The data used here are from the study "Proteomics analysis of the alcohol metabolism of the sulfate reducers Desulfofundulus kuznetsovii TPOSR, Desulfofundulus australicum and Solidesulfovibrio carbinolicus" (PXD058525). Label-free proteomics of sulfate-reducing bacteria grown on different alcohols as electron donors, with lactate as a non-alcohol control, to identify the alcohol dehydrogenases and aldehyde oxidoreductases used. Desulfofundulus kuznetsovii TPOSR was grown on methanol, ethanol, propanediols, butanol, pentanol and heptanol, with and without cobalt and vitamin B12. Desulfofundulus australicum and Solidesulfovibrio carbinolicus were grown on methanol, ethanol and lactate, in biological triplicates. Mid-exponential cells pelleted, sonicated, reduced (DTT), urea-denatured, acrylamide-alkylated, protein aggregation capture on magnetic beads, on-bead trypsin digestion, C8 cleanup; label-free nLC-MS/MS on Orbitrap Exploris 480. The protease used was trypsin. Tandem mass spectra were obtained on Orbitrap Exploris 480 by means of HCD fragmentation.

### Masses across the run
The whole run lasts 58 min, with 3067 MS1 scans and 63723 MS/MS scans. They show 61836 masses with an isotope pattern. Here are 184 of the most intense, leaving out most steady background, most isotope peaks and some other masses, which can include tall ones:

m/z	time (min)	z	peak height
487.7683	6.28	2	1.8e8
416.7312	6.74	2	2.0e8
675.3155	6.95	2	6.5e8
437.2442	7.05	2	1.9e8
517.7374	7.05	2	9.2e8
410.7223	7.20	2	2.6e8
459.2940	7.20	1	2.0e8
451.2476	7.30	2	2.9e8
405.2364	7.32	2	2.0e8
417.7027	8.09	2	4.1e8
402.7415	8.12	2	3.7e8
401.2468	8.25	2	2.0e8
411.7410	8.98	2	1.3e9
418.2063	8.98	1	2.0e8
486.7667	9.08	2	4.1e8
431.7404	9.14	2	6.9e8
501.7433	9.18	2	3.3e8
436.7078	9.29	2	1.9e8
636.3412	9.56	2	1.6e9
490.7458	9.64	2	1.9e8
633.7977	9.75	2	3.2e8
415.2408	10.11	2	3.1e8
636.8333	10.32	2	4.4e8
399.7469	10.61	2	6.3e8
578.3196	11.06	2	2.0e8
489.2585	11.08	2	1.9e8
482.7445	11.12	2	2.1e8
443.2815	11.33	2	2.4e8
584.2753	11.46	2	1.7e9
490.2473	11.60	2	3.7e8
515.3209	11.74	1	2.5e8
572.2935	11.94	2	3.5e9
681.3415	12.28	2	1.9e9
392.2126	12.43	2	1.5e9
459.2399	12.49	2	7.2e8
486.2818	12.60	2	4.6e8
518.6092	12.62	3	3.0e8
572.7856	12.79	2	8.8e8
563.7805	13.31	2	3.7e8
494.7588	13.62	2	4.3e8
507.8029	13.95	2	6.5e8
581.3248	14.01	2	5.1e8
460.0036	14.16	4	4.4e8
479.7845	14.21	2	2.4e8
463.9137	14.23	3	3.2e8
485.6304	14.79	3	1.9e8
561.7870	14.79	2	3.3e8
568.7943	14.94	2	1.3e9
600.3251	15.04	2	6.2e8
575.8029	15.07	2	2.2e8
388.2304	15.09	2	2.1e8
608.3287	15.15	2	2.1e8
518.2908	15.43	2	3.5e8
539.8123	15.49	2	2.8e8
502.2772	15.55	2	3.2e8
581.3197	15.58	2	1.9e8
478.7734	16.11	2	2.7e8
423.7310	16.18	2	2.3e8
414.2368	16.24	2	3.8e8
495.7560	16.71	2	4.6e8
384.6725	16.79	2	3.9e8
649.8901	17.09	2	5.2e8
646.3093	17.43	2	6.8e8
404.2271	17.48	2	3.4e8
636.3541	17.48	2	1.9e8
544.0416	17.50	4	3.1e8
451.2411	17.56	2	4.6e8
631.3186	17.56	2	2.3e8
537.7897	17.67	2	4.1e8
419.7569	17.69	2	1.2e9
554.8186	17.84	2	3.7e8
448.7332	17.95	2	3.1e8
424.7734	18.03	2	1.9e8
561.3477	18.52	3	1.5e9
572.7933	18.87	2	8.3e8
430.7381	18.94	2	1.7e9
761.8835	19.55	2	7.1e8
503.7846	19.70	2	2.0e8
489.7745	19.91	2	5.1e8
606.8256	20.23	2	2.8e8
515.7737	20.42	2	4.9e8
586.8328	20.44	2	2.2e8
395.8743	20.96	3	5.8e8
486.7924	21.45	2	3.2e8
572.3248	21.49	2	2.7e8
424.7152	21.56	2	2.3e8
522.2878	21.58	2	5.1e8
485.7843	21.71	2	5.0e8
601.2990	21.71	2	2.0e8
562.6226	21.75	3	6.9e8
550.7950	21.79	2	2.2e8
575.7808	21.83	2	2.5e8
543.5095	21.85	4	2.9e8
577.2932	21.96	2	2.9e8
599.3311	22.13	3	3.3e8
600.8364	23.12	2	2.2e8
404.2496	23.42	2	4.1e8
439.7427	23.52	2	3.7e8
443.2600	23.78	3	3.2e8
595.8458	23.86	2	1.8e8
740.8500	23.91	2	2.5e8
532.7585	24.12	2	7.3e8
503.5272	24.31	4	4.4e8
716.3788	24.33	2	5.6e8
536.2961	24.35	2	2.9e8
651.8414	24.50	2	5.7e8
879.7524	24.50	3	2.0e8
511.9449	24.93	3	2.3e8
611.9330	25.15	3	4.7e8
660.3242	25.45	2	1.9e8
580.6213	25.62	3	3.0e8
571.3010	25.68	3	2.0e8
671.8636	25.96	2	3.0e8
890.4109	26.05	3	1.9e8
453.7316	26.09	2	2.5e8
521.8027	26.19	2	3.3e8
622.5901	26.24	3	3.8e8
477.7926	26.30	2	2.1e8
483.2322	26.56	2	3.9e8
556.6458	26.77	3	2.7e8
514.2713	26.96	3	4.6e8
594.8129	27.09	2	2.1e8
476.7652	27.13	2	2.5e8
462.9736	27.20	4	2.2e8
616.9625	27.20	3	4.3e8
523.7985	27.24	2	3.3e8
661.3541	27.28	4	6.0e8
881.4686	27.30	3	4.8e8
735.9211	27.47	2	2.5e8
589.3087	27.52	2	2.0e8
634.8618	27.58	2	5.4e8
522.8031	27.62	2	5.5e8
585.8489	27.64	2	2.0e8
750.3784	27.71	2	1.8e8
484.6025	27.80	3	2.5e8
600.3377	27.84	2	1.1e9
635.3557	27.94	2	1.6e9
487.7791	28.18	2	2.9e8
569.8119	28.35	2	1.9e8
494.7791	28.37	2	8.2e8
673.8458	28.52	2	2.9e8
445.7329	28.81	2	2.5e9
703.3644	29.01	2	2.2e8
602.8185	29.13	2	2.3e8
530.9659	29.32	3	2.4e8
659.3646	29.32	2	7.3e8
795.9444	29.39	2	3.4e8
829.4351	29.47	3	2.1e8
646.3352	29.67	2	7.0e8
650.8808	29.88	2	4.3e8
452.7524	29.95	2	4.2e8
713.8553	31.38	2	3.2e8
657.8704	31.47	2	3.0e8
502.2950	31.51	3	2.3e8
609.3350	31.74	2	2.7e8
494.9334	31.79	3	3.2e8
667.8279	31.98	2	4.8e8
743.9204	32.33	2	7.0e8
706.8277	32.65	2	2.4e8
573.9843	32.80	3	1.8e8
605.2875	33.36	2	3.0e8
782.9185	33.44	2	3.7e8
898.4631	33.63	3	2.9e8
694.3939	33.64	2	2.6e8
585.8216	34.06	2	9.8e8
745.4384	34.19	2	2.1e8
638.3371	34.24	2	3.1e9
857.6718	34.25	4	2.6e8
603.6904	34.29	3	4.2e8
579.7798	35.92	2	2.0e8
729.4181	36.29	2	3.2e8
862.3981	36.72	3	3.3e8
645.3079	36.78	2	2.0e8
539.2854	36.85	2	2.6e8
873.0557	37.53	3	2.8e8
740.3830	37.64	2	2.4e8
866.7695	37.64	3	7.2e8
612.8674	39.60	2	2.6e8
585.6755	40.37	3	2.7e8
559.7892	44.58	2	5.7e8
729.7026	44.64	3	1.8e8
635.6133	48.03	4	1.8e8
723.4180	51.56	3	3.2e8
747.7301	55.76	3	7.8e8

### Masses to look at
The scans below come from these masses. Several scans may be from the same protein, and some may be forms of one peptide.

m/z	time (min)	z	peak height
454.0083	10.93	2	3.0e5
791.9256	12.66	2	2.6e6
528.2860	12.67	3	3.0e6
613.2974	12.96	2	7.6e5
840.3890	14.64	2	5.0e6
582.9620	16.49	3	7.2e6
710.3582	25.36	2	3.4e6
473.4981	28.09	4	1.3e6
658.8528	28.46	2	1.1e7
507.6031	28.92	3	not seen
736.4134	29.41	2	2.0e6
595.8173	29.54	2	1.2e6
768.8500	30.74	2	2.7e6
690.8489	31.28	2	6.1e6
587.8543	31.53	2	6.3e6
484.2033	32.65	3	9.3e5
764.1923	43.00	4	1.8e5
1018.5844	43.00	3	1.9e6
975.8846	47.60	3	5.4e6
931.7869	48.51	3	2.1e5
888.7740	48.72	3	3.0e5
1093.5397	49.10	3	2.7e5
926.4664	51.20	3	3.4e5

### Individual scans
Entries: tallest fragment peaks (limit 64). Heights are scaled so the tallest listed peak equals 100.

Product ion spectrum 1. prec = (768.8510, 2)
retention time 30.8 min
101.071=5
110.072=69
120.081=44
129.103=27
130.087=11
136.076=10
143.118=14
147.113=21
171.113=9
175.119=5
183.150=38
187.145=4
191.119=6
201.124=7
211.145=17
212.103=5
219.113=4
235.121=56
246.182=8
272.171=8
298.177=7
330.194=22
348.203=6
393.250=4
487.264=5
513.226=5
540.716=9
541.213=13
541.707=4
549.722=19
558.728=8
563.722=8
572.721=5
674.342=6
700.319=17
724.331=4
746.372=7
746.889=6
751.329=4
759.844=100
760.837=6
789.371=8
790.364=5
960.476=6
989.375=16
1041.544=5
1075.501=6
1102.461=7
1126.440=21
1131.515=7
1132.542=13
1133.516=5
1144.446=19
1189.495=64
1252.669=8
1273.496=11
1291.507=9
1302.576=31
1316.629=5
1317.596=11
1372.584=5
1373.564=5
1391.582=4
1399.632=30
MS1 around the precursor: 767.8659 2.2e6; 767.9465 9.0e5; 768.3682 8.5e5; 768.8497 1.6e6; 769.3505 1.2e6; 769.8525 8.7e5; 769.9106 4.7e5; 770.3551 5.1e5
Call: no confident match

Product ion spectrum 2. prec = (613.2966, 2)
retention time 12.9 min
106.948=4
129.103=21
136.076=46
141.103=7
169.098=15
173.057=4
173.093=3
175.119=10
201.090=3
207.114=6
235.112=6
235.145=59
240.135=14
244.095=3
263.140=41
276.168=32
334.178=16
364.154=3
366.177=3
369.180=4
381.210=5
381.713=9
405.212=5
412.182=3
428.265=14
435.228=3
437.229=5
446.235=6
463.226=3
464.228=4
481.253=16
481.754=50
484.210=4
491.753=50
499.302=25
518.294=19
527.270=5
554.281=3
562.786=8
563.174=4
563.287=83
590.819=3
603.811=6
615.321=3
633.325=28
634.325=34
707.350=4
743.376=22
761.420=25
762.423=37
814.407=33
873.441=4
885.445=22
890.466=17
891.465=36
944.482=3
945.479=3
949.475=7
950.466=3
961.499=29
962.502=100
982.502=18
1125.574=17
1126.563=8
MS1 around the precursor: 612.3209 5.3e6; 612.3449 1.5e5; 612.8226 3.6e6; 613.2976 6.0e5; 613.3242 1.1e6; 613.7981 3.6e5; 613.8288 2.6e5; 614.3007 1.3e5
Call: GDAPAAEDAPVGR (prob. 99%)
From: TIGR01777 family protein (C3Y92_11200, A0A4P6HMA8, Solidesulfovibrio carbinolicus)
Ions assigned: 173.057 b2, 175.119 y1, 244.095 b3, 412.182 b5, 428.265 y4, 491.753 y10++, 499.302 y5, 527.270 y11++, 743.376 y7, 814.407 y8, 885.445 y9, 982.502 y10
Likely co-fragmented peptide: VYAEKDIETR [z=2] - 263.140 b2, 276.168 y2, 334.178 b3, 405.212 y3, 518.294 y4, 633.325 y5, 761.420 y6, 890.466 y7, 961.499 y8

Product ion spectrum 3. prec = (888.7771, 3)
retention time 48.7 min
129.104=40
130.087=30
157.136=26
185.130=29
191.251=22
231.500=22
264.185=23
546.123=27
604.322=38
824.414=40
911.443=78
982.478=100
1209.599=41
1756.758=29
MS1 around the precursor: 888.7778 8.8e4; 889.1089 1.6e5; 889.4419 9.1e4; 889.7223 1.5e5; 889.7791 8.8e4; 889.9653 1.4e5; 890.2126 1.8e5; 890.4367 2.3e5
Call: ESLDGADALVNLAGENIASGYWTAAR (prob. 60%); else none of these (prob. 40%)
From: TIGR01777 family protein (C3Y92_11200, A0A4P6HMA8, Solidesulfovibrio carbinolicus), if the peptide is right
Ions assigned: 157.136 internal AL-CO, 185.130 internal AL, 604.322 y5, 824.414 y7, 911.443 y8, 982.478 y9, 1209.599 y11

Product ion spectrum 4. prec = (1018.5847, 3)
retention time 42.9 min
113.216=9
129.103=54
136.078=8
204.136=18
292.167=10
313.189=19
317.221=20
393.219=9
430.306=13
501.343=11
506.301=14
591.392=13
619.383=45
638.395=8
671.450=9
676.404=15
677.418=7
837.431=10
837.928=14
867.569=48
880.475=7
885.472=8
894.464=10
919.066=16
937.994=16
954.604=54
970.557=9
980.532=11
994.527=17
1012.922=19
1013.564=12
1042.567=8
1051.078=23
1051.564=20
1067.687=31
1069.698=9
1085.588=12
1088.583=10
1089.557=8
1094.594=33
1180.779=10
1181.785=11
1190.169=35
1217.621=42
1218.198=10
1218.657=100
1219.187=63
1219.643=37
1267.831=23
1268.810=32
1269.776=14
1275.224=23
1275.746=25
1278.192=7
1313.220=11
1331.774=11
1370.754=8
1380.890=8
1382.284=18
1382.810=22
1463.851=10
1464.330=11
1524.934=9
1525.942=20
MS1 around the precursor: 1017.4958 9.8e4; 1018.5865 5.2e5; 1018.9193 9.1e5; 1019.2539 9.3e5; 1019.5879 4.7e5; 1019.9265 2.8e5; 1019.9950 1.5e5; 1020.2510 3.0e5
Call: KYTLLGPDEAEPSKGSISLLSPVGLALLGK (prob. 99%)
From: Transcription elongation factor GreA (greA, A0A4P6HQN0, Solidesulfovibrio carbinolicus)
Ions assigned: 129.103 y1-H2O, 136.078 immonium Y, 204.136 y2, 292.167 b2, 313.189 internal PSK, 317.221 y3, 393.219 b3, 430.306 y4, 501.343 y5, 506.301 b4, 591.392 a5, 619.383 b5, 671.450 y7, 676.404 b6, 837.431 b16++, 837.928 b16++ isotope, 867.569 y9, 885.472 b17-NH3++, 919.066 y19++, 954.604 y10, 1012.922 p-NH3+++, 1067.687 y11, 1085.588 b21-NH3++, 1088.583 b10, 1180.779 y12, 1181.785 y12 isotope, 1217.621 b11, 1218.198 y25++, 1380.890 y14, 1524.934 y16

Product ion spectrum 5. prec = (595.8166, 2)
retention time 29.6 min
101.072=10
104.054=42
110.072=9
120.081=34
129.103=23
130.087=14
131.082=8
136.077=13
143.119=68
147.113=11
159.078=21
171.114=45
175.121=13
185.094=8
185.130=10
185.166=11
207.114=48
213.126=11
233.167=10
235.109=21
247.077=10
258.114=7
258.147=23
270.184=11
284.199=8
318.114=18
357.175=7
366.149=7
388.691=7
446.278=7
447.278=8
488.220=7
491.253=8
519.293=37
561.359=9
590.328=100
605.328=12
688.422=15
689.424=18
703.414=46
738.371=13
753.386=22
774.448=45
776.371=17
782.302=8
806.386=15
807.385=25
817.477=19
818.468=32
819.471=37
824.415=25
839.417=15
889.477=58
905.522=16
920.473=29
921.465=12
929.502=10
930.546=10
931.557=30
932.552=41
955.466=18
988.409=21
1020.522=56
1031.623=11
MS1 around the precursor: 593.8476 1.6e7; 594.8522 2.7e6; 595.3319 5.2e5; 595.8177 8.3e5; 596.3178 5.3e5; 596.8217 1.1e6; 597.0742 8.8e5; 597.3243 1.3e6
Call: AVMDALASVASR (prob. 99%)
From: TIGR01777 family protein (C3Y92_11200, A0A4P6HMA8, Solidesulfovibrio carbinolicus)
Ions assigned: 104.054 immonium M, 143.119 a2, 171.114 b2, 175.121 y1, 258.147 internal ASV, 318.114 internal MDA, 488.220 b5, 519.293 y5, 590.328 y6, 703.414 y7, 774.448 y8, 889.477 y9, 1020.522 y10

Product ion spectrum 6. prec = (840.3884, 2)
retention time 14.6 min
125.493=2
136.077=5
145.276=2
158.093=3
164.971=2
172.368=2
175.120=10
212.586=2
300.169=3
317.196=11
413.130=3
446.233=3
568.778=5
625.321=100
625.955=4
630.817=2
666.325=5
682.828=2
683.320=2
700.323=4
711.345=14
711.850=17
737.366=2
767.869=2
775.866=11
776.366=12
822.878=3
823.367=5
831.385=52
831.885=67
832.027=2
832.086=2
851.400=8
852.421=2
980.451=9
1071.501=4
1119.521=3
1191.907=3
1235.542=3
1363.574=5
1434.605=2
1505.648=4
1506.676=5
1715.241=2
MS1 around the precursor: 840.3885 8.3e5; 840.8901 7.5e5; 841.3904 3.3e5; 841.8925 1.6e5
Call: EEGDLRENAGYEAAR (prob. 99%)
From: Transcription elongation factor GreA (greA, A0A4P6HQN0, Solidesulfovibrio carbinolicus)
Ions assigned: 136.077 immonium Y, 158.093 y1-NH3, 175.120 y1, 300.169 y3-NH3, 317.196 y3, 413.130 b4-H2O, 446.233 y4, 568.778 y10++, 625.321 y11++, 666.325 y6, 682.828 y12++, 700.323 b6, 711.345 y13++, 711.850 y13++ isotope, 737.366 y7, 775.866 y14++, 776.366 y14++ isotope, 831.385 p-H2O++, 831.885 p-NH3++, 851.400 y8, 980.451 y9, 1119.521 y10-NH3, 1363.574 b12, 1434.605 b13, 1505.648 b14

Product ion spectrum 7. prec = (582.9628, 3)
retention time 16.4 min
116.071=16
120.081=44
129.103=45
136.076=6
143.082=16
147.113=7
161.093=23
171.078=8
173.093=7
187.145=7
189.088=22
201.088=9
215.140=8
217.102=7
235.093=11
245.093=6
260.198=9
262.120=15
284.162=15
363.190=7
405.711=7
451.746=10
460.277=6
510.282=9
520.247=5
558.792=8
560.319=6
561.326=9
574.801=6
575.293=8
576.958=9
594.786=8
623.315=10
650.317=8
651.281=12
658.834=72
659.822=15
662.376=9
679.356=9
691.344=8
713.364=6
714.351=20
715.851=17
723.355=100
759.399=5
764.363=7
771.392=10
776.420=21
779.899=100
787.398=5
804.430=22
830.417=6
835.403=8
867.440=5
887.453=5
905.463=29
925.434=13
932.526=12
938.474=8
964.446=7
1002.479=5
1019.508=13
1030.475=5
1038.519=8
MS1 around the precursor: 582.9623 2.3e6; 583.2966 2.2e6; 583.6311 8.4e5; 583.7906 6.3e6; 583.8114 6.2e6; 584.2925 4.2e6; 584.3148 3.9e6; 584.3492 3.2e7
Call: STLEAEVDRADREQK (prob. 99%)
From: Sec-independent protein translocase protein TatA (tatB, A0A4P6HLU2, Solidesulfovibrio carbinolicus)
Ions assigned: 129.103 y1-H2O, 147.113 y1, 161.093 a2, 171.078 b2-H2O, 173.093 internal EA-CO, 187.145 internal TL-CO, 189.088 b2, 201.088 internal EA, 215.140 internal TL, 284.162 b3-H2O, 451.746 y7++, 558.792 y9++, 560.319 y4, 576.958 p-H2O+++, 623.315 y10++, 650.317 y11-NH3++, 658.834 y11++, 714.351 y12-H2O++, 723.355 y12++, 771.392 y13-NH3++, 779.899 y13++, 830.417 y14++
Likely co-fragmented peptide: FNENTTAELK [z=2] - 260.198 y2, 262.120 b2, 460.277 y4, 561.326 y5, 662.376 y6, 776.420 y7, 905.463 y8, 1019.508 y9

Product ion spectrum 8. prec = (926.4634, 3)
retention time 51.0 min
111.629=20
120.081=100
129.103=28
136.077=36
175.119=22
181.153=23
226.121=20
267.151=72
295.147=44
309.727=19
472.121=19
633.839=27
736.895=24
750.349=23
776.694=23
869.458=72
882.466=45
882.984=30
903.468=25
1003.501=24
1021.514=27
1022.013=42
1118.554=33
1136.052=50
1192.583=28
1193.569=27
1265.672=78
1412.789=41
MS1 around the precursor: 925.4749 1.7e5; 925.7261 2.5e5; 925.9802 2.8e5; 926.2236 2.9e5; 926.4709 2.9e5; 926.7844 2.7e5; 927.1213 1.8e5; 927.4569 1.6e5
Call: FFVGGPMGSGNQWFPWIHLTDEVR (prob. 90%)
From: TIGR01777 family protein (C3Y92_11200, A0A4P6HMA8, Solidesulfovibrio carbinolicus)
Ions assigned: 120.081 immonium F, 175.119 y1, 267.151 a2, 295.147 b2, 869.458 y7, 1021.514 y17++, 1022.013 y17++ isotope, 1192.583 y21++, 1265.672 y10

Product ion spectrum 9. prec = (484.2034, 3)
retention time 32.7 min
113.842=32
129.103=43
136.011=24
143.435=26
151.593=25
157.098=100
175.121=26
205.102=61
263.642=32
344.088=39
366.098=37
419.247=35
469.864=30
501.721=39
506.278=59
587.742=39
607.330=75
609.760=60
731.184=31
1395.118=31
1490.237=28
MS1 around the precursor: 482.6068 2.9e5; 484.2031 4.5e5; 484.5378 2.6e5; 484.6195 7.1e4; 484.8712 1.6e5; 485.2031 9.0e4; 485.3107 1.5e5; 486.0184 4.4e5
Call: unknown

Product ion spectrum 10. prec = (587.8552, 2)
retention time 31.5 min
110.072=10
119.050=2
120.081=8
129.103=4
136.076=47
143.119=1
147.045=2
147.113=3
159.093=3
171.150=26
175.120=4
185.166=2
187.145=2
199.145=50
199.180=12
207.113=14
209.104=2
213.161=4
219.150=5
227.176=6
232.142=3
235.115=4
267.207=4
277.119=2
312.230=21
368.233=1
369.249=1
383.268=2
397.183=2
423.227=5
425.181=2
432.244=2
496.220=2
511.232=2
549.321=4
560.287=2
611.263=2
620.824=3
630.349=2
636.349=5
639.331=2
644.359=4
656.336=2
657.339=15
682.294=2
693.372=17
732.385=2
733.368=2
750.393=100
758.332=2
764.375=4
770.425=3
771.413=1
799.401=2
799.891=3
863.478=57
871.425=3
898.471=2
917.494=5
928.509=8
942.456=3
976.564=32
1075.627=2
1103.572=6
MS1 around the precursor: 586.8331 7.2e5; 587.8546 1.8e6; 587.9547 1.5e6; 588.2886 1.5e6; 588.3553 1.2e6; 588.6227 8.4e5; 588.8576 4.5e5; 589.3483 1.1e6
Call: VVILGGSGFIGR (prob. 99%)
From: TIGR01777 family protein (C3Y92_11200, A0A4P6HMA8, Solidesulfovibrio carbinolicus)
Ions assigned: 120.081 immonium F, 171.150 a2, 175.120 y1, 185.166 internal VI-CO, 199.145 b2, 199.180 internal IL-CO, 213.161 internal VI, 227.176 internal IL, 232.142 y2, 312.230 b3, 383.268 internal VILG, 432.244 y9++, 549.321 y5, 636.349 y6, 693.372 y7, 732.385 y8-H2O, 733.368 y8-NH3, 750.393 y8, 863.478 y9, 976.564 y10, 1075.627 y11
Likely co-fragmented peptide: YATDAHWFLPHFEK [z=3] - 147.113 y1, 423.227 y3, 560.287 y4, 657.339 y5, 770.425 y6, 917.494 y7, 1103.572 y8

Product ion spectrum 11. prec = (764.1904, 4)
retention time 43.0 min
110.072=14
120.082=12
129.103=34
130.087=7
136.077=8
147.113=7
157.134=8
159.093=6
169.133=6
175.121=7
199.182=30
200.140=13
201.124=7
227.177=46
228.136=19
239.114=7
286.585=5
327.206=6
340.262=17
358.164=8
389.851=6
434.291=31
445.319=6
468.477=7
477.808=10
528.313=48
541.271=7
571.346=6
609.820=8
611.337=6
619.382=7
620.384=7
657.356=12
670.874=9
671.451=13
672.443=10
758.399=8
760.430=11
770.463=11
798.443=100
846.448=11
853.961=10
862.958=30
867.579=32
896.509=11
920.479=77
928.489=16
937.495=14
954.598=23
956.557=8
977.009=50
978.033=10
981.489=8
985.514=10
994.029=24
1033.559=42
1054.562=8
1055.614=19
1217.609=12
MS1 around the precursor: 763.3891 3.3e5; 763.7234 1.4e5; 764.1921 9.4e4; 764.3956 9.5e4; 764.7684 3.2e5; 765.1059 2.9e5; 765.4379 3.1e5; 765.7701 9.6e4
The same neutral mass as scan 4, at another charge and at about the same time. Shared peaks include that scan's b5, b11, y7, y9 and y10.
Call: KYTLLGPDEAEPSKGSISLLSPVGLALLGK (prob. 90%)
From: Transcription elongation factor GreA (greA, A0A4P6HQN0, Solidesulfovibrio carbinolicus)
Ions assigned: 129.103 y1-H2O, 130.087 y1-NH3, 136.077 immonium Y, 147.113 y1, 434.291 y9++, 477.808 y10++, 619.382 b5, 671.451 y7, 867.579 y9, 928.489 b18-H2O++, 937.495 b18++, 954.598 y10, 985.514 b19-NH3++, 994.029 b19++, 1217.609 b11

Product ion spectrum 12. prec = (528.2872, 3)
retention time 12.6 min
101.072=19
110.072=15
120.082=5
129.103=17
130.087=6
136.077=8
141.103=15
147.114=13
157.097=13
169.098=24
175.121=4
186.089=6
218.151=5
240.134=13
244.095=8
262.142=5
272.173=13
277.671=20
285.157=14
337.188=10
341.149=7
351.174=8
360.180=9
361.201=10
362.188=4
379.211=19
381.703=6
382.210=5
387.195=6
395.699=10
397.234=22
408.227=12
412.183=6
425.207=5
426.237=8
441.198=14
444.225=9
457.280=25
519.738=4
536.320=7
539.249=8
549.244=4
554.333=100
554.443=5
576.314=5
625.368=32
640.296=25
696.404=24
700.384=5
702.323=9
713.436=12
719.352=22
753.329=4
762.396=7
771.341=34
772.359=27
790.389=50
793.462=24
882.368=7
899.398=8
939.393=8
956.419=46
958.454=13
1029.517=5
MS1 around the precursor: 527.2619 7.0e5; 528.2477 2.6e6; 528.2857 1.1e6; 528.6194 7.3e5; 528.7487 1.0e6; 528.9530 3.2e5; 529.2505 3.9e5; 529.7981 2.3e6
Call: QLHPENAPAAPPAAAK (prob. 99%)
From: Sec-independent protein translocase protein TatA (tatB, A0A4P6HLU2, Solidesulfovibrio carbinolicus)
Ions assigned: 101.072 a1, 110.072 immonium H, 129.103 y1-H2O, 130.087 y1-NH3, 141.103 internal AP-CO, 147.114 y1, 169.098 internal AP, 186.089 internal NA, 218.151 y2, 240.134 internal APA, 244.095 internal EN, 277.671 y6++, 337.188 internal PAAP, 341.149 internal PEN, 351.174 b6-H2O++, 360.180 b6++, 361.201 b3-H2O, 362.188 b3-NH3, 379.211 b3, 395.699 b7++, 397.234 y9++, 408.227 internal PPAAA, 412.183 internal PENA, 444.225 b8++, 457.280 y5, 554.333 y6, 625.368 y7, 696.404 y8, 702.323 b6-NH3, 719.352 b6, 762.396 a7, 790.389 b7, 793.462 y9, 1029.517 b10
Likely co-fragmented peptide: VGQMTNYDK [z=2] - 157.097 b2, 262.142 y2, 285.157 b3, 425.207 y3, 539.249 y4, 640.296 y5, 771.341 y6, 899.398 y7, 956.419 y8

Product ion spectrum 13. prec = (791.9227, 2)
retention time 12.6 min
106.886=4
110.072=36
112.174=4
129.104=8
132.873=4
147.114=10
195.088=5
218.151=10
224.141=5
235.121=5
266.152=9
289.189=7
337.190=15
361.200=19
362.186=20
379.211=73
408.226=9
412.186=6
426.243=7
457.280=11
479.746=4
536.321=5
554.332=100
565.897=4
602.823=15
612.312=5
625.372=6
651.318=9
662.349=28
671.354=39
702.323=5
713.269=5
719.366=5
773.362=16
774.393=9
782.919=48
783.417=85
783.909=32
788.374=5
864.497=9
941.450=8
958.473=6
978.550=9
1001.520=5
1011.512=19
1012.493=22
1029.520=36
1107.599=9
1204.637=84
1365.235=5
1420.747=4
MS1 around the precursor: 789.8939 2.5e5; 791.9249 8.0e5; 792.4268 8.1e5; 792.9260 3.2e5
Same neutral mass as scan 12, in a different charge state and at about the same time. Shared peaks include scan 12's b3, b10, y1, y2, y5, y6 and y7.
Call: QLHPENAPAAPPAAAK (prob. 99%)
From: Sec-independent protein translocase protein TatA (tatB, A0A4P6HLU2, Solidesulfovibrio carbinolicus)
Ions assigned: 110.072 immonium H, 129.104 y1-H2O, 147.114 y1, 218.151 y2, 224.141 b2-H2O, 235.121 internal HP, 266.152 internal APP, 289.189 y3, 337.190 internal PAAP, 361.200 b3-H2O, 362.186 b3-NH3, 379.211 b3, 408.226 internal PPAAA, 412.186 internal PENA, 457.280 y5, 479.746 b9++, 554.332 y6, 602.823 y13++, 612.312 b12++, 625.372 y7, 662.349 y14-H2O++, 671.354 y14++, 702.323 b6-NH3, 773.362 b7-NH3, 782.919 p-H2O++, 783.417 p-NH3++, 864.497 y10, 941.450 b9-NH3, 958.473 b9, 978.550 y11, 1001.520 a10, 1011.512 b10-H2O, 1012.493 b10-NH3, 1029.520 b10, 1107.599 y12, 1204.637 y13

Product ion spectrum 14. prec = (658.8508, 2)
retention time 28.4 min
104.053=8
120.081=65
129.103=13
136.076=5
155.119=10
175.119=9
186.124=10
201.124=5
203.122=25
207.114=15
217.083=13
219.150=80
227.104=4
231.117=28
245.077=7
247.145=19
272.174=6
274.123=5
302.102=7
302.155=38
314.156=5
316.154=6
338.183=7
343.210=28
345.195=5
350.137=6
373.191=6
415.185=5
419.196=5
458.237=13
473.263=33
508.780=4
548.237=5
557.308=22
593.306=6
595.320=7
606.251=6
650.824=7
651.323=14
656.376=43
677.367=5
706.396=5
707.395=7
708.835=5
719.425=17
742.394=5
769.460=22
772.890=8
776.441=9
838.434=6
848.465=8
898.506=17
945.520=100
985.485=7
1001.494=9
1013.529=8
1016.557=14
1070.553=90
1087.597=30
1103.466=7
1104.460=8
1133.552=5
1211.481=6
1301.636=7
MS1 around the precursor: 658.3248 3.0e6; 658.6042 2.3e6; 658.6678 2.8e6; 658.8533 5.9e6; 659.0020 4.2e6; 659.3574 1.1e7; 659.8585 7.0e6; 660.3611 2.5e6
Call: FVGDEIVVDAPR (prob. 99%)
From: Transcription elongation factor GreA (greA, A0A4P6HQN0, Solidesulfovibrio carbinolicus)
Ions assigned: 120.081 immonium F, 175.119 y1, 217.083 internal DE-CO, 219.150 a2, 245.077 internal DE, 247.145 b2, 272.174 y2, 302.102 internal GDE, 343.210 y3, 415.185 internal GDEI, 419.196 b4, 458.237 y4, 548.237 b5, 557.308 y5, 656.376 y6, 769.460 y7, 898.506 y8, 1013.529 y9, 1070.553 y10

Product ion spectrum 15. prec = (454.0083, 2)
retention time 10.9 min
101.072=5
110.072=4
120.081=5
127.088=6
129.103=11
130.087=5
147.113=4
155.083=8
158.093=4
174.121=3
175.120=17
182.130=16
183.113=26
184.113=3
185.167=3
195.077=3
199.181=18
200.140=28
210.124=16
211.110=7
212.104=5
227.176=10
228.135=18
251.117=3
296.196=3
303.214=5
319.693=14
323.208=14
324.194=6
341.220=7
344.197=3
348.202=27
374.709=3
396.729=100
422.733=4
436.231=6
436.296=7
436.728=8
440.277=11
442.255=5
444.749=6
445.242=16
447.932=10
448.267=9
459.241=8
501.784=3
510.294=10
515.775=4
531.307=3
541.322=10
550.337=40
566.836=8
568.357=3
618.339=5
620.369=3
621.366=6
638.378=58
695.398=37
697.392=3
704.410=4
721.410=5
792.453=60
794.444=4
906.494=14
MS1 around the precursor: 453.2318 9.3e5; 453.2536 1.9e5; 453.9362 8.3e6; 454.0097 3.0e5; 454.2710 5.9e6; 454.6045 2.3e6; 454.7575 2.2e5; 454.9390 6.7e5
Call: unassigned
Some peaks fit a peptide that may have been co-isolated: QVIINPGPTHKR [z=3] - 175.120 y1, 228.135 b2, 303.214 y2, 341.220 b3, 541.322 y4, 638.378 y5, 695.398 y6, 792.453 y7, 906.494 y8

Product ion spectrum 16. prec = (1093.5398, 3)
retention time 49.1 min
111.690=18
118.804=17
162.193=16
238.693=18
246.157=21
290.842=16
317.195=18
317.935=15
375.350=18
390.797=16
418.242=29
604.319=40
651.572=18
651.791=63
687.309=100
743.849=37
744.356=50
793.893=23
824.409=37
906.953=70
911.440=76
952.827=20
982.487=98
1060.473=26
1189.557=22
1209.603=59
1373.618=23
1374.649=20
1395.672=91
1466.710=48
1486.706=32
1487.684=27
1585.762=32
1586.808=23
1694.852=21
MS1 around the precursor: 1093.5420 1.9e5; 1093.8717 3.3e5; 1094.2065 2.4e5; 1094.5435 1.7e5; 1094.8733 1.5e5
Call: SGAGWRESLDGADALVNLAGENIASGYWTAAR (prob. 90%)
From: TIGR01777 family protein (C3Y92_11200, A0A4P6HMA8, Solidesulfovibrio carbinolicus)
Ions assigned: 246.157 y2, 317.195 y3, 418.242 y4, 604.319 y5, 651.791 b13++, 687.309 b14++, 743.849 b15++, 744.356 b7, 824.409 y7, 906.953 b18++, 911.440 y8, 982.487 y9, 1209.603 y11, 1373.618 b14, 1395.672 y13, 1466.710 y14, 1486.706 b15, 1585.762 b16

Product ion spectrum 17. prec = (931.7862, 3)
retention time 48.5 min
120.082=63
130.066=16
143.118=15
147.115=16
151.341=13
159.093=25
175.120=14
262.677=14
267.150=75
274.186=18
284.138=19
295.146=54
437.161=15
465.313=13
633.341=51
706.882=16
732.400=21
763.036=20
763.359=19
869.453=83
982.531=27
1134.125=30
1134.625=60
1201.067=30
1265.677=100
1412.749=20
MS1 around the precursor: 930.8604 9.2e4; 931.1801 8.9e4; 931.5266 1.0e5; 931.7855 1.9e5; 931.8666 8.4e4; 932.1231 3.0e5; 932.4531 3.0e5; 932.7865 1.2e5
Against scan 8, the neutral mass is about 15.97 Da heavier. Recurring here: scan 8's b2, y1, y7 and y10.
Call: FFVGGPM[+15.9949]GSGNQWFPWIHLTDEVR (prob. 90%)
From: TIGR01777 family protein (C3Y92_11200, A0A4P6HMA8, Solidesulfovibrio carbinolicus)
Ions assigned: 120.082 immonium F, 159.093 immonium W, 175.120 y1, 267.150 a2, 274.186 y2, 295.146 b2, 633.341 y10++, 706.882 y11++, 732.400 y6, 869.453 y7, 982.531 y8, 1265.677 y10, 1412.749 y11

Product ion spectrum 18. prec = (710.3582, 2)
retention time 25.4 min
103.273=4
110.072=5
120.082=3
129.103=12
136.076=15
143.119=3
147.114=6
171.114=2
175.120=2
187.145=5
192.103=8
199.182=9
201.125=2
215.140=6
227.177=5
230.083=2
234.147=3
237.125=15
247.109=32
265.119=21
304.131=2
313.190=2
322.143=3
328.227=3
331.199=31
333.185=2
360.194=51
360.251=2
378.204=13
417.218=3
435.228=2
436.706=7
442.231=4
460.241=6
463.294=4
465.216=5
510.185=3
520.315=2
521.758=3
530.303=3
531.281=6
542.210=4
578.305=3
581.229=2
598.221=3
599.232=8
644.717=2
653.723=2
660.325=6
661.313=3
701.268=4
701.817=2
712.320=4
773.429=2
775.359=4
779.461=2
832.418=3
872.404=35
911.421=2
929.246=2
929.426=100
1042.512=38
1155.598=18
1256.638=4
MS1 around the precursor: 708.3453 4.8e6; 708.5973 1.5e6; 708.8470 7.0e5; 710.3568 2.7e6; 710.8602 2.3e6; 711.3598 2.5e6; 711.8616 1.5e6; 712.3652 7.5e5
Call: YTLLGPDEAEPSK (prob. 99%)
From: Transcription elongation factor GreA (greA, A0A4P6HQN0, Solidesulfovibrio carbinolicus)
Ions assigned: 129.103 y1-H2O, 136.076 immonium Y, 143.119 internal LG-CO, 147.114 y1, 171.114 internal LG, 187.145 internal TL-CO, 199.182 internal LL-CO, 215.140 internal TL, 227.177 internal LL, 234.147 y2, 237.125 a2, 247.109 b2-H2O, 265.119 b2, 313.190 y3-H2O, 328.227 internal TLL, 331.199 y3, 360.194 b3-H2O, 378.204 b3, 436.706 y8++, 442.231 y4-H2O, 460.241 y4, 465.216 y9++, 521.758 y10++, 530.303 b5-H2O, 531.281 y5, 542.210 internal PDEAE, 578.305 y11++, 660.325 y6, 775.359 y7, 872.404 y8, 911.421 y9-H2O, 929.426 y9, 1042.512 y10, 1155.598 y11, 1256.638 y12

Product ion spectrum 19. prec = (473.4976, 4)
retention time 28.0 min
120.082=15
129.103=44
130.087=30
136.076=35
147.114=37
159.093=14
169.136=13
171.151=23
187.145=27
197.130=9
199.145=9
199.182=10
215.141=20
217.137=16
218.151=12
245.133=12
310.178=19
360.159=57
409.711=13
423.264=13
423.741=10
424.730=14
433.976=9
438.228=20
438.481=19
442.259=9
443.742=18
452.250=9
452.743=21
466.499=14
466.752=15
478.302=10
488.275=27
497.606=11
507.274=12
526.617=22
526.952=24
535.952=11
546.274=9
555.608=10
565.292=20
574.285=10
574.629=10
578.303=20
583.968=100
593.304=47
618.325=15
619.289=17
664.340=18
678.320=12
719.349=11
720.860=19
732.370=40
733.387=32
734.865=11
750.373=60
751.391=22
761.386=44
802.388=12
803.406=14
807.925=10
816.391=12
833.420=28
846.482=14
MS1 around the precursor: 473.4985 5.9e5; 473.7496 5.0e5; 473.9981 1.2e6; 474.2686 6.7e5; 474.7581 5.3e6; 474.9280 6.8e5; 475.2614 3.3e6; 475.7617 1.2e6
Call: unidentified

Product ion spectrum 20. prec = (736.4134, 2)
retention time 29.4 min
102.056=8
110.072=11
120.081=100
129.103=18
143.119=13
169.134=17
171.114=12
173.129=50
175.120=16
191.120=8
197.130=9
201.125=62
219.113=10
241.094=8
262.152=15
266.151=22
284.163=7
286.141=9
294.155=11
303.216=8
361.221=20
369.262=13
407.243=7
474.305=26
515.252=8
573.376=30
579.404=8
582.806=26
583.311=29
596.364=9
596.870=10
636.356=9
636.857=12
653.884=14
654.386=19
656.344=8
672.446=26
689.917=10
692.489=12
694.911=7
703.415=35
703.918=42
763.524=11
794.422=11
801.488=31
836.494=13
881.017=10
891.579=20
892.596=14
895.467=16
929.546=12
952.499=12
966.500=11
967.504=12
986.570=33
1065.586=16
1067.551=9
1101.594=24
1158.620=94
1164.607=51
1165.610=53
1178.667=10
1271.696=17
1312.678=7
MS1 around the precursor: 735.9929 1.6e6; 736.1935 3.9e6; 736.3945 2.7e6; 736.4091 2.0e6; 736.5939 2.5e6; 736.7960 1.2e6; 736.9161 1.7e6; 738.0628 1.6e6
Call: SLIGDGQEVVIVSR (prob. 99%)
From: TIGR01777 family protein (C3Y92_11200, A0A4P6HMA8, Solidesulfovibrio carbinolicus)
Ions assigned: 102.056 immonium E, 173.129 a2, 175.120 y1, 201.125 b2, 262.152 y2, 286.141 internal IGD, 361.221 y3, 474.305 y4, 573.376 y5, 636.356 y12++, 636.857 y12++ isotope, 672.446 y6, 801.488 y7, 929.546 y8, 986.570 y9, 1101.594 y10, 1158.620 y11, 1271.696 y12
Likely co-fragmented peptide: VIRPILAQKGDDVPVSAFAENGSFPTATAQYEKR [z=5] - 303.216 y2, 369.262 b3, 579.404 b5, 692.489 b6, 763.524 b7, 794.422 y6, 891.579 b8, 895.467 y7, 966.500 y8, 1067.551 y9, 1164.607 y10

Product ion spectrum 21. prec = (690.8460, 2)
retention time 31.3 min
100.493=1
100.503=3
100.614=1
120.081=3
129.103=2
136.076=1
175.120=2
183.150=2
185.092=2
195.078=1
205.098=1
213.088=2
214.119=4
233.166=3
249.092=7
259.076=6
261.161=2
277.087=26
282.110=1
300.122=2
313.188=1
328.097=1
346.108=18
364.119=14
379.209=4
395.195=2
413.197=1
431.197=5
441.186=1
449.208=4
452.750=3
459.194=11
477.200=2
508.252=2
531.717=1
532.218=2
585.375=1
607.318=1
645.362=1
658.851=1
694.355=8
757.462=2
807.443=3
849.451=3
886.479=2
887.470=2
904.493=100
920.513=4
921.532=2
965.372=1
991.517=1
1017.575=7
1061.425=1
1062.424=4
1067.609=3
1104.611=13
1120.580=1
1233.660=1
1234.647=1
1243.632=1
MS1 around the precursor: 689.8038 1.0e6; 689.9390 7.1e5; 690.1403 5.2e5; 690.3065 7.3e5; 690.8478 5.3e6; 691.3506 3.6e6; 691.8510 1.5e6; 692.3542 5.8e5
Call: M[+15.9949]ESIPISVEGFR (prob. 99%)
From: Transcription elongation factor GreA (greA, A0A4P6HQN0, Solidesulfovibrio carbinolicus)
Ions assigned: 120.081 immonium F, 175.120 y1, 205.098 internal GF, 213.088 b2-CH4SO, 249.092 a2, 259.076 b2-H2O, 277.087 b2, 300.122 b3-CH4SO, 346.108 b3-H2O, 364.119 b3, 379.209 y3, 449.208 a4, 452.750 y8++, 459.194 b4-H2O, 477.200 b4, 508.252 y4, 607.318 y5, 658.851 p-CH4SO++, 694.355 y6, 807.443 y7, 886.479 y8-H2O, 887.470 y8-NH3, 904.493 y8, 1017.575 y9, 1104.611 y10, 1233.660 y11

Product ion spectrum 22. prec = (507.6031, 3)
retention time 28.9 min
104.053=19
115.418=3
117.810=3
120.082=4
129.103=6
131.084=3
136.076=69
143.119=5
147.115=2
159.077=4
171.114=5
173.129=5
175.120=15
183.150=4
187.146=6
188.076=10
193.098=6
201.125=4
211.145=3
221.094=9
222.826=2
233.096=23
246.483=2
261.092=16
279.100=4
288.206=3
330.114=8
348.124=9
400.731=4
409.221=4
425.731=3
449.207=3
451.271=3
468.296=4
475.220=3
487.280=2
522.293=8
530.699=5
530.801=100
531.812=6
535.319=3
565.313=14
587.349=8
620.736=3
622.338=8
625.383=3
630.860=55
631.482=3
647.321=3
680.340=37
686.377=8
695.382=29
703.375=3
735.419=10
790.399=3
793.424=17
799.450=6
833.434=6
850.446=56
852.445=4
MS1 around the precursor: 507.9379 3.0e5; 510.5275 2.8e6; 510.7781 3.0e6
Call: MESIPISVEGFRR (prob. 99%)
From: Transcription elongation factor GreA (greA, A0A4P6HQN0, Solidesulfovibrio carbinolicus)
Ions assigned: 104.053 immonium M, 120.082 immonium F, 173.129 internal SI-CO, 175.120 y1, 183.150 internal IP-CO, 201.125 internal SI, 211.145 internal IP, 233.096 a2, 261.092 b2, 330.114 b3-H2O, 348.124 b3, 425.731 y7++, 522.293 y9-NH3++, 530.801 y9++, 587.349 y10++, 630.860 y11++, 686.377 y12-H2O++, 695.382 y12++, 833.434 y7-NH3
Likely co-fragmented peptide: YDLNVSFR [z=2] - 279.100 b2, 409.221 y3, 622.338 y5, 735.419 y6, 850.446 y7

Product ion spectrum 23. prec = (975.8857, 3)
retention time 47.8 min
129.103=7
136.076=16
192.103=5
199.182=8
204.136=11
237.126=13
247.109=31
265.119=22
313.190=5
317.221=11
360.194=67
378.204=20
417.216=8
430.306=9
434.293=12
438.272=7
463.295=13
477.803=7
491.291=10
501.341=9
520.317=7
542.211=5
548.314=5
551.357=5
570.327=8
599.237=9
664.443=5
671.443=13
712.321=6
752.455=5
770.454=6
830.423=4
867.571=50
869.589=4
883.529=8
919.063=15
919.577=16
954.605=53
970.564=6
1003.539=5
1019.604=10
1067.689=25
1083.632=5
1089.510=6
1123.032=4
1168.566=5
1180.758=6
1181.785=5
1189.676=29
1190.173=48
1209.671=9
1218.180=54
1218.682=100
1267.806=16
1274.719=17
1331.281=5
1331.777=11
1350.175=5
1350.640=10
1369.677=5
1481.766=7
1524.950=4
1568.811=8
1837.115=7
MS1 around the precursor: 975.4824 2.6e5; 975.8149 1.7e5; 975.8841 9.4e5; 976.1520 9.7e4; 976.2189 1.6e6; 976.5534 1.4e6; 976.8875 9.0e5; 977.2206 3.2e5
Relative to scan 4, the neutral mass is about 128.10 Da lighter. Shared peaks include that scan's y7, y9, y10, y11, y12, y16, y19++ and y25++. Shifted by that mass: that scan's b3 to 265.119 (b2 here), b4 to 378.204 (b3 here), b5 to 491.291 (b4 here), b6 to 548.314 (b5 here), b11 to 1089.510 (b10 here).
Call: YTLLGPDEAEPSKGSISLLSPVGLALLGK (prob. 99%)
From: Transcription elongation factor GreA (greA, A0A4P6HQN0, Solidesulfovibrio carbinolicus)
Ions assigned: 129.103 y1-H2O, 136.076 immonium Y, 204.136 y2, 237.126 a2, 247.109 b2-H2O, 265.119 b2, 313.190 internal PSK, 317.221 y3, 360.194 b3-H2O, 378.204 b3, 430.306 y4, 434.293 y9++, 438.272 internal PVGLA, 463.295 a4, 477.803 y10++, 491.291 b4, 501.341 y5, 520.317 a5, 542.211 internal PDEAE, 548.314 b5, 551.357 internal PVGLAL, 570.327 internal PSKGSI, 671.443 y7, 867.571 y9, 919.063 y19++, 954.605 y10, 1067.689 y11, 1083.632 y22++, 1089.510 b10, 1168.566 b11-H2O, 1180.758 y12, 1189.676 y24++, 1190.173 y24++ isotope, 1209.671 y25-NH3++, 1218.180 y25++, 1218.682 y25++ isotope, 1267.806 y13, 1274.719 y26++, 1331.281 y27++, 1331.777 y27++ isotope, 1524.950 y16, 1837.115 y19

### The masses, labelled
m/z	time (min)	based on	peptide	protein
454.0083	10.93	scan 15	not assigned	-
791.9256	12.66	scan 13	QLHPENAPAAPPAAAK	tatB
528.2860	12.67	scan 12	QLHPENAPAAPPAAAK	tatB
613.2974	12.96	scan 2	GDAPAAEDAPVGR	TIGR01777 family protein (A0A4P6HMA8)
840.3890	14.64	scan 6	EEGDLRENAGYEAAR	greA
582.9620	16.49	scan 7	STLEAEVDRADREQK	tatB
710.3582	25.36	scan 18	YTLLGPDEAEPSK	greA
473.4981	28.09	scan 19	not assigned	-
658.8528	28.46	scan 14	FVGDEIVVDAPR	greA
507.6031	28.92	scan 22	MESIPISVEGFRR	greA
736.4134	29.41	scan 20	SLIGDGQEVVIVSR	TIGR01777 family protein (A0A4P6HMA8)
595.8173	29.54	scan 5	AVMDALASVASR	TIGR01777 family protein (A0A4P6HMA8)
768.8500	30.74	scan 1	not assigned	-
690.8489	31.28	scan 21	M[+15.9949]ESIPISVEGFR	greA
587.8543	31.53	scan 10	VVILGGSGFIGR	TIGR01777 family protein (A0A4P6HMA8)
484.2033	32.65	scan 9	not assigned	-
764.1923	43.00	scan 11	KYTLLGPDEAEPSKGSISLLSPVGLALLGK	greA
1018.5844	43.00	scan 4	KYTLLGPDEAEPSKGSISLLSPVGLALLGK	greA
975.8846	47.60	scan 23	YTLLGPDEAEPSKGSISLLSPVGLALLGK	greA
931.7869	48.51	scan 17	FFVGGPM[+15.9949]GSGNQWFPWIHLTDEVR	TIGR01777 family protein (A0A4P6HMA8)
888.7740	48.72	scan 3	ESLDGADALVNLAGENIASGYWTAAR (uncertain)	TIGR01777 family protein (A0A4P6HMA8), if the peptide is right
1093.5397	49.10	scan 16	SGAGWRESLDGADALVNLAGENIASGYWTAAR	TIGR01777 family protein (A0A4P6HMA8)
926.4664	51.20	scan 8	FFVGGPMGSGNQWFPWIHLTDEVR	TIGR01777 family protein (A0A4P6HMA8)

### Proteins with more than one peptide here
- Scans 2, 5, 8, 10, 16, 17 and 20: 6 peptides of TIGR01777 family protein (C3Y92_11200, A0A4P6HMA8, Solidesulfovibrio carbinolicus). These scans cover residues 3-14, 19-32, 51-82, 96-107, 124-136 and 185-208 of its 308 residues. Scan 3 may belong here too.
- Scans 4, 6, 11, 14, 18, 21, 22 and 23: 7 peptides of Transcription elongation factor GreA (greA, A0A4P6HQN0, Solidesulfovibrio carbinolicus). These scans cover residues 1-13, 37-51 and 102-143 of its 164 residues.
- Scans 7, 12 and 13: 2 peptides of Sec-independent protein translocase protein TatA (tatB, A0A4P6HLU2, Solidesulfovibrio carbinolicus). These scans cover residues 48-62 and 69-84 of its 93 residues.